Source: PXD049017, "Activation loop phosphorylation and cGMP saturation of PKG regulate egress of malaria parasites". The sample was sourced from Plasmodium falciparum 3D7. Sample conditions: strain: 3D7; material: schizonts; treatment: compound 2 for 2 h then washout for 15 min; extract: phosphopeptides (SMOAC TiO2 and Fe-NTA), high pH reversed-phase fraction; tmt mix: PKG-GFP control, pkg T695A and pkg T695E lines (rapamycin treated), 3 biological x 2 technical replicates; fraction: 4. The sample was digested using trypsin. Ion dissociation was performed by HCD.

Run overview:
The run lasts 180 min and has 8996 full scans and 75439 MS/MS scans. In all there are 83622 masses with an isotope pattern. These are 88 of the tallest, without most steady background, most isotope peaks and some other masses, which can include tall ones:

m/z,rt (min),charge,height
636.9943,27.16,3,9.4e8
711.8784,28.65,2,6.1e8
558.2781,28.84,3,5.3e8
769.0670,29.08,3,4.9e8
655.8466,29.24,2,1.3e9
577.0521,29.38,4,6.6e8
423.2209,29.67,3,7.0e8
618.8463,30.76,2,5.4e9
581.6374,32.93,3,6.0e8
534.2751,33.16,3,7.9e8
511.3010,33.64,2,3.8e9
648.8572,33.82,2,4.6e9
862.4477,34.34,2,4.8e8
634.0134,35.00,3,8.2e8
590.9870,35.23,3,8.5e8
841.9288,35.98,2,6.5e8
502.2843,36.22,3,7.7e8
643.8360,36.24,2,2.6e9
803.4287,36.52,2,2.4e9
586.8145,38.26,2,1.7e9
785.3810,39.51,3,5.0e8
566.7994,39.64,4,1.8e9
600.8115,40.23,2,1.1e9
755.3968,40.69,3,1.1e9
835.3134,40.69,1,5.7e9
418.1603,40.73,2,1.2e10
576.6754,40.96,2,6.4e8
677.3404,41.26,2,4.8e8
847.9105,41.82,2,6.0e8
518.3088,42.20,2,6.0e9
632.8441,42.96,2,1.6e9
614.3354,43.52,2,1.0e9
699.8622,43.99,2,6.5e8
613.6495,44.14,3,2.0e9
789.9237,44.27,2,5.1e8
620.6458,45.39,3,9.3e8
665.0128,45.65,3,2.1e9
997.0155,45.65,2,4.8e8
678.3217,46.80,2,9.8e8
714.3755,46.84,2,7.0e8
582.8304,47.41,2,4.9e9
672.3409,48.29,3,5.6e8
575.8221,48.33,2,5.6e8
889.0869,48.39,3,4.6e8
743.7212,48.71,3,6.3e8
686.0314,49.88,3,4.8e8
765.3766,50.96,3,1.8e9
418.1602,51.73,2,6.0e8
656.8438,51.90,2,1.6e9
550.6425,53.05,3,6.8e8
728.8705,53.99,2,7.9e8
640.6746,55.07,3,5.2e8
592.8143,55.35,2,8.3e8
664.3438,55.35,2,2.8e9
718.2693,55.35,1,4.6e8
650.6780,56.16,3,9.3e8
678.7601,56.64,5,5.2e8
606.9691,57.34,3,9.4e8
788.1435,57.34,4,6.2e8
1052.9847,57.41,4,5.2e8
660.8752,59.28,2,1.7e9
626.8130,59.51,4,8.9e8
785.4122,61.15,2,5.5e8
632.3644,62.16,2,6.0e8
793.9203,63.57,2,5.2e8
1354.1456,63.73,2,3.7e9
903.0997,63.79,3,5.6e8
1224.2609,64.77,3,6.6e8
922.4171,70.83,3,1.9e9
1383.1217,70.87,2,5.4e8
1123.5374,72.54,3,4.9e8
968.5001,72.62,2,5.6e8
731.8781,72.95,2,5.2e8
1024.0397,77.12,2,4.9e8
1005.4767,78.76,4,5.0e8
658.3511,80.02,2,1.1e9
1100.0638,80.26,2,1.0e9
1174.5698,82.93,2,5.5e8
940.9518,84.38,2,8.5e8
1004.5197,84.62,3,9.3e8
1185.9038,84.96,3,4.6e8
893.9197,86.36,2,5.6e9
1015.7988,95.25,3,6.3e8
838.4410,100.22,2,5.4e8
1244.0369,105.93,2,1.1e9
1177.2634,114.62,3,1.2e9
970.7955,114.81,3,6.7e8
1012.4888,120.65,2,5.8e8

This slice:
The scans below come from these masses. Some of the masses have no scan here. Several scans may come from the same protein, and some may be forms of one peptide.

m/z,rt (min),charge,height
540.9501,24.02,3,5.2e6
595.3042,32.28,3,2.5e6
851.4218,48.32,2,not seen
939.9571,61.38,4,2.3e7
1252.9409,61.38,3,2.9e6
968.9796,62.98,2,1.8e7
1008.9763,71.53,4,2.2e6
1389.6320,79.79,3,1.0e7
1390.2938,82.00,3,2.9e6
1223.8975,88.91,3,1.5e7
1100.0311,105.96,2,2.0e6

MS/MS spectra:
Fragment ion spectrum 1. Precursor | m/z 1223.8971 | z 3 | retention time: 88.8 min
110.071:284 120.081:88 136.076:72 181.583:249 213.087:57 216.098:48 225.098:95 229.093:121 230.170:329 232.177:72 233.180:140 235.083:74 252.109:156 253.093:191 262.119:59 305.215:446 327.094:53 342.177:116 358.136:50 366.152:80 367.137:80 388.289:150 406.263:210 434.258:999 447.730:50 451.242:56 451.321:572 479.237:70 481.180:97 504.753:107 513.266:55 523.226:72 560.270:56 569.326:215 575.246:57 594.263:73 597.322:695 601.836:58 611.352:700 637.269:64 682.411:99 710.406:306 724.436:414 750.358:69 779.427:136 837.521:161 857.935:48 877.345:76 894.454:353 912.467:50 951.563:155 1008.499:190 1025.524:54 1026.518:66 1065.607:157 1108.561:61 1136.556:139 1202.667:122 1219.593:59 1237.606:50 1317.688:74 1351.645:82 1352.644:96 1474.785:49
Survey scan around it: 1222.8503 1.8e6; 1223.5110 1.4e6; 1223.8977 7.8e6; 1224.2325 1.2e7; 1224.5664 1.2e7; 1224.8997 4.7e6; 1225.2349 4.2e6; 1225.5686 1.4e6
Ranked matches:
1. [TMTpro]-EYIS[Phospho]DNQTNFNNDQEGVDHNNLLC[Carbamidomethyl]K[TMTpro], 75%
2. [TMTpro]-EYISDNQT[Phospho]NFNNDQEGVDHNNLLC[Carbamidomethyl]K[TMTpro], 25%
Same sequence; the site is what is uncertain.
Interpreted peaks for the leading candidate:
- imm. H, 110.07
- imm. F, 120.08
- imm. Y, 136.08
- int. TN, 216.10
- int. DH-28, 225.10
- int. NN, 229.09
- int. HN, 252.11
- int. DH, 253.09
- int. NF, 262.12
- intact tag, 305.22
- int. NNL, 342.18
- int. DNQ, 358.14
- int. HNN, 366.15
- int. DHN, 367.14
- a_1, 406.26
- b_1, 434.26
- y_1, 451.32
- int. HNNL, 479.24
- int. DHNN, 481.18
- a_2, 569.33
- b_2, 597.32
- y_7^2, 601.84
- y_2, 611.35
- a_3, 682.41
- b_3, 710.41
- y_3, 724.44
- b_4-98, 779.43
- y_4, 837.52
- b_5-98, 894.45
- y_5, 951.56
- b_6-98, 1008.50
- y_6, 1065.61
- b_7-98, 1136.56
- y_7, 1202.67
- b_8-98, 1237.61
- y_8, 1317.69
- b_9-98, 1351.65
- b_9-98 iso1, 1352.64

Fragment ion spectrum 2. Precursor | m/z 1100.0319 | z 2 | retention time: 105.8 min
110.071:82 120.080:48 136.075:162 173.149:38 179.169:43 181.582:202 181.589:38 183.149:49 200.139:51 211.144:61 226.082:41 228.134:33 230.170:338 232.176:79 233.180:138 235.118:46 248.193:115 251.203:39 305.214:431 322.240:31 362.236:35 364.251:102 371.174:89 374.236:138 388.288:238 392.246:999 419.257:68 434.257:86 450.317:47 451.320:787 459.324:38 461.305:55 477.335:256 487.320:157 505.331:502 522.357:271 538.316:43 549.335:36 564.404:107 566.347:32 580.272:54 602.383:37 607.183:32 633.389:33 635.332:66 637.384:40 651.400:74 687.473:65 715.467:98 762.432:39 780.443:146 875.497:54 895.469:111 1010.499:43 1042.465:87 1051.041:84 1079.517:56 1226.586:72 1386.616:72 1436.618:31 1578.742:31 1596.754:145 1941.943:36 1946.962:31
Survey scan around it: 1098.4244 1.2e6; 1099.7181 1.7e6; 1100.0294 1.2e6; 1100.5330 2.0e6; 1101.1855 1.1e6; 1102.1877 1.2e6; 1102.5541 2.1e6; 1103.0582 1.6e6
Ranked matches:
1. [TMTpro]-SIPLC[Carbamidomethyl]FS[Phospho]DDEEAK[TMTpro], 99%
Interpreted peaks:
- imm. F, 120.08
- int. IP-28, 183.15
- int. IP, 211.14
- intact tag, 305.21
- a_1, 364.25
- int. PLC[Carbamidomethyl], 371.17
- b_1, 392.25
- y_1, 451.32
- a_2, 477.34
- b_2-18, 487.32
- b_2, 505.33
- y_2, 522.36
- b_3, 602.38
- y_3-18, 633.39
- y_3, 651.40
- a_4, 687.47
- b_4, 715.47
- y_4-18, 762.43
- y_4, 780.44
- b_5, 875.50
- y_5, 895.47
- y_6, 1010.50
- prec-98^2, 1051.04
- y_7-98, 1079.52
- y_8-98, 1226.59
- y_9-98, 1386.62
- y_11-98, 1596.75

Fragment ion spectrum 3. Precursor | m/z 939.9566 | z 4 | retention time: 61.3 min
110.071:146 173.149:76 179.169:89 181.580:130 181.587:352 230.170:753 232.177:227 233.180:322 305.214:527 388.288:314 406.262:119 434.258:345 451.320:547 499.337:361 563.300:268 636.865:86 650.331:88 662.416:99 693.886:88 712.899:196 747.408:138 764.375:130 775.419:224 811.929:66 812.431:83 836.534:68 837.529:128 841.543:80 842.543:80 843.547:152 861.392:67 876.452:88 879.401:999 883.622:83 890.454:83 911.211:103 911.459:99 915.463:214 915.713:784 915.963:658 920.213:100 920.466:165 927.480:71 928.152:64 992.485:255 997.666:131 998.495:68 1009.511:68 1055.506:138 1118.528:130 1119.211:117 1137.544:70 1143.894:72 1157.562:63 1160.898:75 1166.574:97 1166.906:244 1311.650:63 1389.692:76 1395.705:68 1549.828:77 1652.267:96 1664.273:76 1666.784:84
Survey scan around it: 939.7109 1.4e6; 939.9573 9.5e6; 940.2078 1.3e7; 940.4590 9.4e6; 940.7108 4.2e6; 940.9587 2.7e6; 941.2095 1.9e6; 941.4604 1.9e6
Ranked matches:
1. [TMTpro]-EESNDIK[TMTpro]S[Phospho]EEENDYNC[Carbamidomethyl]DNK[TMTpro]K[TMTpro], 99%
Interpreted peaks:
- intact tag, 305.21
- a_1, 406.26
- b_1, 434.26
- y_1, 451.32
- y_3^2, 499.34
- b_2, 563.30
- y_5^2, 636.87
- b_3, 650.33
- y_6^2, 693.89
- b_7^2, 712.90
- b_8-98^2, 747.41
- b_4, 764.38
- y_7^2, 775.42
- b_9-98^2, 811.93
- b_9-98^2 iso1, 812.43
- b_5-18, 861.39
- b_10-98^2, 876.45
- b_5, 879.40
- y_2, 883.62
- prec-98^4, 915.46
- prec-98^4 iso1, 915.71
- prec-98^4 iso2, 915.96
- b_6, 992.49
- y_3, 997.67
- b_13-98^2, 1055.51
- y_7, 1549.83

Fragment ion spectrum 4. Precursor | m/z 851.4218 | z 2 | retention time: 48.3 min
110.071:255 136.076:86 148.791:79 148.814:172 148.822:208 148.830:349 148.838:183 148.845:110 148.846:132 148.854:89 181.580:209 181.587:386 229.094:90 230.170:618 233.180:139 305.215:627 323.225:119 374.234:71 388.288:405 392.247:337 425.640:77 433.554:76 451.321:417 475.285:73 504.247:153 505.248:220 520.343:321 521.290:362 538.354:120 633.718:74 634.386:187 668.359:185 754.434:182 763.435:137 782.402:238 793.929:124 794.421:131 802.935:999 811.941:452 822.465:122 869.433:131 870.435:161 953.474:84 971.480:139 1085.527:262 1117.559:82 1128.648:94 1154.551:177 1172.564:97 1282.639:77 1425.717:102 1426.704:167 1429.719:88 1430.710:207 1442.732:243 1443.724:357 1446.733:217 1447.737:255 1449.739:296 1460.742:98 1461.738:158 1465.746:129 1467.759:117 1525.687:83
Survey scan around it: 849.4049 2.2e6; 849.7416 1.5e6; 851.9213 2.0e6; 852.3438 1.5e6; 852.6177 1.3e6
Ranked matches:
1. [TMTpro]-SEFNSTNS[Phospho]K[TMTpro], 65%
2. [TMTpro]-SEFNST[Phospho]NSK[TMTpro], 35%
Same sequence; the site is what is uncertain.
Interpreted peaks for the leading candidate:
- intact tag, 305.22
- b_1, 392.25
- y_1, 451.32
- y_2-98, 520.34
- b_2, 521.29
- y_3-98, 634.39
- b_3, 668.36
- b_4, 782.40
- y_5-98, 822.47
- b_5, 869.43

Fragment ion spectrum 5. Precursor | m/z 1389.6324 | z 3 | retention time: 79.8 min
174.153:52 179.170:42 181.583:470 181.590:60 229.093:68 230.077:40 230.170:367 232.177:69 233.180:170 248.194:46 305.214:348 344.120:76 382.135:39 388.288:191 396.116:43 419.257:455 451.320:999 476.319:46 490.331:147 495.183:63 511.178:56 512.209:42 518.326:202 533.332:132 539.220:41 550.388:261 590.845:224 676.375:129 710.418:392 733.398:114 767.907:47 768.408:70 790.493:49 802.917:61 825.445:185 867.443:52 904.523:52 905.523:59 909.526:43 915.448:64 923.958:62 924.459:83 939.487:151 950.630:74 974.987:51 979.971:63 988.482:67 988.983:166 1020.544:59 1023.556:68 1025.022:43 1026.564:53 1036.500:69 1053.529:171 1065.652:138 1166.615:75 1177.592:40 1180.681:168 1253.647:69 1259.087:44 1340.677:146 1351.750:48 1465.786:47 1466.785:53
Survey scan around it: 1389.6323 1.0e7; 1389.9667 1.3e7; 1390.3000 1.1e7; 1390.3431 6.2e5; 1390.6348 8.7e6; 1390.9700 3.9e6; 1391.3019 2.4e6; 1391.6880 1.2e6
Ranked matches:
1. [TMTpro]-NVK[TMTpro]DDGNNS[Phospho]S[Phospho]ENEVGGNNDVSSLNNDC[Carbamidomethyl]VK[TMTpro], 95%
Interpreted peaks:
- int. NN, 229.09
- int. ND, 230.08
- intact tag, 305.21
- int. NND, 344.12
- b_1, 419.26
- y_1, 451.32
- a_2, 490.33
- b_2, 518.33
- b_4^2, 533.33
- y_2, 550.39
- b_5^2, 590.85
- b_7^2, 676.38
- y_3, 710.42
- b_8^2, 733.40
- b_9-98^2, 767.91
- b_9-98^2 iso1, 768.41
- y_4, 825.45
- y_5, 939.49
- b_3, 950.63
- y_6-17, 1036.50
- y_6, 1053.53
- b_4, 1065.65
- y_7, 1166.62
- b_5, 1180.68
- y_8, 1253.65
- y_9, 1340.68
- b_7, 1351.75
- b_8, 1465.79
- b_8 iso1, 1466.79

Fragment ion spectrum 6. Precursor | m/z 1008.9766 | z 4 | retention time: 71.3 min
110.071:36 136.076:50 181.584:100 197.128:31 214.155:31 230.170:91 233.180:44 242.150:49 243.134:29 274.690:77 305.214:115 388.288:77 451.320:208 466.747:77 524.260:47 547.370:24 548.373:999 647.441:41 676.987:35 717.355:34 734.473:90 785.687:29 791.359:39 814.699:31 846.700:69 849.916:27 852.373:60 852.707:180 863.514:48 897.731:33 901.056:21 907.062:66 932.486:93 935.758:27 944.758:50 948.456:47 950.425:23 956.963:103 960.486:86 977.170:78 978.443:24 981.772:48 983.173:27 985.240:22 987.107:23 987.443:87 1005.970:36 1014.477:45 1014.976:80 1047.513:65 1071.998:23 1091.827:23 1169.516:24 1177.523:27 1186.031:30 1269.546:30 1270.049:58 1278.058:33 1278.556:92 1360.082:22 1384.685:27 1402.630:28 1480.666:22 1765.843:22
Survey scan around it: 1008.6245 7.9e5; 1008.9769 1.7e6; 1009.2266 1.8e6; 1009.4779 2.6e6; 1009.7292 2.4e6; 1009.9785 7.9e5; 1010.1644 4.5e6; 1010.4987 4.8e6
Ranked matches:
1. [TMTpro]-NRNQDDRTEHQVDDNNDS[Phospho]DYLQIESVPK[TMTpro], 95%
Interpreted peaks:
- imm. H, 110.07
- imm. Y, 136.08
- int. VP, 197.13
- int. LQ-28, 214.16
- int. LQ, 242.15
- int. IE, 243.13
- y_2^2, 274.69
- intact tag, 305.21
- y_1, 451.32
- b_5^2, 466.75
- b_6^2, 524.26
- y_2, 548.37
- y_3, 647.44
- b_9^2, 717.36
- y_4, 734.47
- b_11^2, 849.92
- y_5, 863.51
- b_5, 932.49
- b_13-17^2, 948.46
- b_13^2, 956.96
- b_14-17^2, 1005.97
- b_14^2, 1014.48
- b_14^2 iso1, 1014.98
- b_6, 1047.51
- b_17-17^2, 1177.52
- b_17^2, 1186.03
- b_19-98^2, 1278.06
- b_19-98^2 iso1, 1278.56

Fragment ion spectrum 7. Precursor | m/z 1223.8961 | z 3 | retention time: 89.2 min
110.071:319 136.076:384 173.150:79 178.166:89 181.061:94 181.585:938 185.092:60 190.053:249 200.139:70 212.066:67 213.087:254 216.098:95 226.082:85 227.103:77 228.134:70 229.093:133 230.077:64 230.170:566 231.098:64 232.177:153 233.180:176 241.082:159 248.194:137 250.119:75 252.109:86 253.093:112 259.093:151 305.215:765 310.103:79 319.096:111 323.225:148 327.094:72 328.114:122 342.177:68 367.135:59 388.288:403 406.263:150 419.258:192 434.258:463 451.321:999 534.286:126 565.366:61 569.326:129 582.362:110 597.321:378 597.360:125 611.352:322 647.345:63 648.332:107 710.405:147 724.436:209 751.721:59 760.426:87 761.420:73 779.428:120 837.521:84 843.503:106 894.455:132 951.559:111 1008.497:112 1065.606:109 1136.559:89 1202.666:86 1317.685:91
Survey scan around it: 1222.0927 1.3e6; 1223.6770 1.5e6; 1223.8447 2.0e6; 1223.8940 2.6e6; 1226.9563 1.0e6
Ranked matches:
1. [TMTpro]-EYIS[Phospho]DNQTNFNNDQEGVDHNNLLC[Carbamidomethyl]K[TMTpro], 98%
Interpreted peaks:
- imm. H, 110.07
- imm. Y, 136.08
- int. NL-28, 200.14
- int. TN, 216.10
- int. NL, 228.13
- int. NN, 229.09
- int. DN, 230.08
- int. HN, 252.11
- int. DH, 253.09
- intact tag, 305.22
- int. NNL, 342.18
- int. DHN, 367.14
- a_1, 406.26
- b_1, 434.26
- y_1, 451.32
- a_2, 569.33
- b_2, 597.32
- y_2, 611.35
- b_3, 710.41
- y_3, 724.44
- b_4-98, 779.43
- y_4, 837.52
- b_5-98, 894.46
- y_5, 951.56
- b_6-98, 1008.50
- y_6, 1065.61
- b_7-98, 1136.56
- y_7, 1202.67
- y_8, 1317.69

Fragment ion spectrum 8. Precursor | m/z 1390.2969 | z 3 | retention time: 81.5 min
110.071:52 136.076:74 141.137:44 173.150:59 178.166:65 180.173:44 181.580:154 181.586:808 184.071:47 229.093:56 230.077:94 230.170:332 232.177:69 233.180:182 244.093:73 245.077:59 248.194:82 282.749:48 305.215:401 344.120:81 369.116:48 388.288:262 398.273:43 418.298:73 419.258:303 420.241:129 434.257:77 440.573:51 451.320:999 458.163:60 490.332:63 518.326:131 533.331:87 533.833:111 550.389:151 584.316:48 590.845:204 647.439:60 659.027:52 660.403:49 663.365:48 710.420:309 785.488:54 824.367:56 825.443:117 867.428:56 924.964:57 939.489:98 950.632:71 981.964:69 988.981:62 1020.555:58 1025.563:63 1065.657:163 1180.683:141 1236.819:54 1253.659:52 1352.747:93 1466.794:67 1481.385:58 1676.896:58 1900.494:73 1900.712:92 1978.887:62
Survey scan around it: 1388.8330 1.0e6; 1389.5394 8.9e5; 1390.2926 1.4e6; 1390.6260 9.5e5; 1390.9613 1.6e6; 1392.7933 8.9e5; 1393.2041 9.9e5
Ranked matches:
1. [TMTpro]-NVK[TMTpro]DDGNNS[Phospho]SENEVGGNNDVS[Phospho]SLNNDC[Carbamidomethyl]VK[TMTpro] isolated at M+2, 20%
2. [TMTpro]-NVK[TMTpro]DDGN[Deamidated]NS[Phospho]SENEVGGNNDVS[Phospho]SLNNDC[Carbamidomethyl]VK[TMTpro] isolated at M+1, 20%
3. [TMTpro]-NVK[TMTpro]DDGNNSS[Phospho]ENEVGGNNDVS[Phospho]SLNNDC[Carbamidomethyl]VK[TMTpro] isolated at M+2, 20%
4. [TMTpro]-NVK[TMTpro]DDGNNS[Phospho]S[Phospho]ENEVGGNNDVSSLNNDC[Carbamidomethyl]VK[TMTpro] isolated at M+2, 5%
5. anything else, 35%
Interpreted peaks for the leading candidate:
- int. GGN, 229.09
- intact tag, 305.22
- int. NND, 344.12
- b_1, 419.26
- y_1, 451.32
- a_2, 490.33
- b_2, 518.33
- b_4^2, 533.33
- b_4^2 iso1, 533.83
- y_2, 550.39
- b_5^2, 590.85
- int. K[TMTpro]DD, 663.37
- y_3, 710.42
- y_4, 825.44
- y_5, 939.49
- b_3, 950.63
- b_12^2, 981.96
- b_4, 1065.66
- b_5, 1180.68
- y_8, 1253.66

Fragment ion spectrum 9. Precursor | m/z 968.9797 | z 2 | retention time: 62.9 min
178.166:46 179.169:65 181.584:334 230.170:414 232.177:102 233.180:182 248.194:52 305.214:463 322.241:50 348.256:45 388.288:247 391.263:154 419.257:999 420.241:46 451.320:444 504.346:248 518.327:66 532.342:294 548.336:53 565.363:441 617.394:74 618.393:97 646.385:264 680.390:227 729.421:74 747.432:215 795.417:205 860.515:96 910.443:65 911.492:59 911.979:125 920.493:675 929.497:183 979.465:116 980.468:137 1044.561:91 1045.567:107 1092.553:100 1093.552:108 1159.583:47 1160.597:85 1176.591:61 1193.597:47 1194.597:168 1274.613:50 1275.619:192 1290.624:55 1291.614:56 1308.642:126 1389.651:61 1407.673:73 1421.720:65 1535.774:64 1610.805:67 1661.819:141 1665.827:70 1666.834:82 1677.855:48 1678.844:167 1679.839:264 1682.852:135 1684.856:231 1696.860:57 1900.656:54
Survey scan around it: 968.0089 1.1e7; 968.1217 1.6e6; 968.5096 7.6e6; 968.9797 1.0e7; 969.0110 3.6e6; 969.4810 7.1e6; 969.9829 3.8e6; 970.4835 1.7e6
Ranked matches:
1. [TMTpro]-NINTLS[Phospho]DDDNK[TMTpro], 99%
Interpreted peaks:
- intact tag, 305.21
- a_1, 391.26
- b_1, 419.26
- y_1, 451.32
- a_2, 504.35
- b_2, 532.34
- y_2-17, 548.34
- y_2, 565.36
- a_3, 618.39
- b_3, 646.39
- y_3, 680.39
- b_4-18, 729.42
- b_4, 747.43
- y_4, 795.42
- b_5, 860.52
- y_5, 910.44
- y_6-98, 979.47
- y_6-98 iso1, 980.47
- b_7-98, 1044.56
- b_7-98 iso1, 1045.57
- y_7-98, 1092.55
- y_7-98 iso1, 1093.55
- b_8-98, 1159.58
- y_8-98, 1193.60
- b_9-98, 1274.61

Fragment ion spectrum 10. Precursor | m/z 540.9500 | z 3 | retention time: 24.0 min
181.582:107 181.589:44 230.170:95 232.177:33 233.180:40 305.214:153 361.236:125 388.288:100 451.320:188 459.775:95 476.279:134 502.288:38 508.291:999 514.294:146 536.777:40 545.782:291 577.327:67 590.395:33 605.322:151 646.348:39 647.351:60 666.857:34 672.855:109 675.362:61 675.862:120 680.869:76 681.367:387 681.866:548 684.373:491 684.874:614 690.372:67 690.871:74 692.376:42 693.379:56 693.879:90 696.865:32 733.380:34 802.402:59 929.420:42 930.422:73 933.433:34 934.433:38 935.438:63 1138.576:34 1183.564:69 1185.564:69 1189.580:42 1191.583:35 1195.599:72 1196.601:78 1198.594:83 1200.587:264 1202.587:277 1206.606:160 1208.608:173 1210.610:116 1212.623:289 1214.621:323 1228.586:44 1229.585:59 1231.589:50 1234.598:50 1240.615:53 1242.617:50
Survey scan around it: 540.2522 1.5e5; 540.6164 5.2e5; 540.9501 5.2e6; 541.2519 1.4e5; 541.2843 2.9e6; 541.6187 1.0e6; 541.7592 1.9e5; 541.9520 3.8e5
Ranked matches:
1. [TMTpro]-GNEQS[Phospho]GGRK[TMTpro], 75%
2. anything else, 25%
Interpreted peaks:
- intact tag, 305.21
- y_4^2, 361.24
- y_1, 451.32
- y_6-98^2, 459.78
- b_2, 476.28
- prec-98^3, 508.29
- b_8-98^2, 536.78
- a_3, 577.33
- y_2-17, 590.40
- b_3, 605.32
- b_4, 733.38
- b_5-98, 802.40

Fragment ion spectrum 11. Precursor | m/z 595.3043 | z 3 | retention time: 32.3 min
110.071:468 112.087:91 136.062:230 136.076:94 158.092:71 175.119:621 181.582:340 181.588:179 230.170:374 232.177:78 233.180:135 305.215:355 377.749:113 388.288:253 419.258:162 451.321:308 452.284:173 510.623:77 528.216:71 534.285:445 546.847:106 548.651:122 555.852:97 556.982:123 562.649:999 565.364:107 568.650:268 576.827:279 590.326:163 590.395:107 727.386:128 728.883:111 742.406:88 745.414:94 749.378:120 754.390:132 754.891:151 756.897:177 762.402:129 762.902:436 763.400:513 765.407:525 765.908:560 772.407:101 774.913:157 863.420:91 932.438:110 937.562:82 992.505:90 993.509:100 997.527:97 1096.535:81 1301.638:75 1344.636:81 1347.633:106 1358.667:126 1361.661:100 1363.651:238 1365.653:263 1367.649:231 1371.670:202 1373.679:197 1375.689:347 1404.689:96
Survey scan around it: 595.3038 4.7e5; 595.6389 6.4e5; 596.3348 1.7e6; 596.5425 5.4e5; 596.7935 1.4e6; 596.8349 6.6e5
Ranked matches:
1. [TMTpro]-NDTGGNS[Phospho]FK[TMTpro]R, 99%
Interpreted peaks:
- imm. R-17, 112.09
- y_1-17, 158.09
- y_1, 175.12
- intact tag, 305.22
- y_3^2, 377.75
- b_1, 419.26
- b_2, 534.29
- prec-98^3, 562.65
- y_8-98^2, 576.83
- y_2-17, 590.40
- b_5, 749.38
- b_6, 863.42
- b_7-98, 932.44
- y_5-98, 937.56
- y_9-18, 1347.63
- y_9, 1365.65

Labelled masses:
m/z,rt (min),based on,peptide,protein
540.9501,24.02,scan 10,[TMTpro]-GNEQS[Phospho]GGRK[TMTpro] (uncertain),"Chromodomain-helicase-DNA-binding protein 1 homolog, putative (Q8IJG6), if the peptide is right"
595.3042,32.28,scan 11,[TMTpro]-NDTGGNS[Phospho]FK[TMTpro]R,K1
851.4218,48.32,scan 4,[TMTpro]-SEFNSTNS[Phospho]K[TMTpro] (site uncertain),"AP2 domain transcription factor, putative (C0H5G5)"
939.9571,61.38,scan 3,[TMTpro]-EESNDIK[TMTpro]S[Phospho]EEENDYNC[Carbamidomethyl]DNK[TMTpro]K[TMTpro],WW domain-containing protein (Q8IIQ0)
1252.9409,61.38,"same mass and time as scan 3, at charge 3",[TMTpro]-EESNDIK[TMTpro]S[Phospho]EEENDYNC[Carbamidomethyl]DNK[TMTpro]K[TMTpro],WW domain-containing protein (Q8IIQ0)
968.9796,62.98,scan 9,[TMTpro]-NINTLS[Phospho]DDDNK[TMTpro],K1
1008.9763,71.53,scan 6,[TMTpro]-NRNQDDRTEHQVDDNNDS[Phospho]DYLQIESVPK[TMTpro],K1
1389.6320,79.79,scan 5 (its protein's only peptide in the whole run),[TMTpro]-NVK[TMTpro]DDGNNS[Phospho]S[Phospho]ENEVGGNNDVSSLNNDC[Carbamidomethyl]VK[TMTpro],Uncharacterized protein (Q8I2T4) (rests on one peptide)
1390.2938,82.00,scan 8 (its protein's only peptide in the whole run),[TMTpro]-NVK[TMTpro]DDGNNS[Phospho]SENEVGGNNDVS[Phospho]SLNNDC[Carbamidomethyl]VK[TMTpro] isolated at M+2 (only a guess),"Uncharacterized protein (Q8I2T4), if the peptide is right (rests on one peptide)"
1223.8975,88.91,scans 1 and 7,[TMTpro]-EYIS[Phospho]DNQTNFNNDQEGVDHNNLLC[Carbamidomethyl]K[TMTpro],WW domain-containing protein (Q8IIQ0)
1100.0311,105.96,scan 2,[TMTpro]-SIPLC[Carbamidomethyl]FS[Phospho]DDEEAK[TMTpro],"AP2 domain transcription factor, putative (C0H5G5)"

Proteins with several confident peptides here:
- Scans 1, 3 and 7: 2 peptides of WW domain-containing protein (PF3D7_1111200, Q8IIQ0). These scans cover residues 26-50 and 130-149 of its 594 residues.
- Scans 2 and 4: 2 peptides of AP2 domain transcription factor, putative (PF3D7_1342900, C0H5G5). These scans cover residues 5-13 and 3530-3542 of its 3858 residues.
- Scans 6, 9 and 11: 3 peptides of Potassium channel K1 (K1, Q8I5E6). These scans cover residues 289-298, 485-495 and 1439-1466 of its 1966 residues.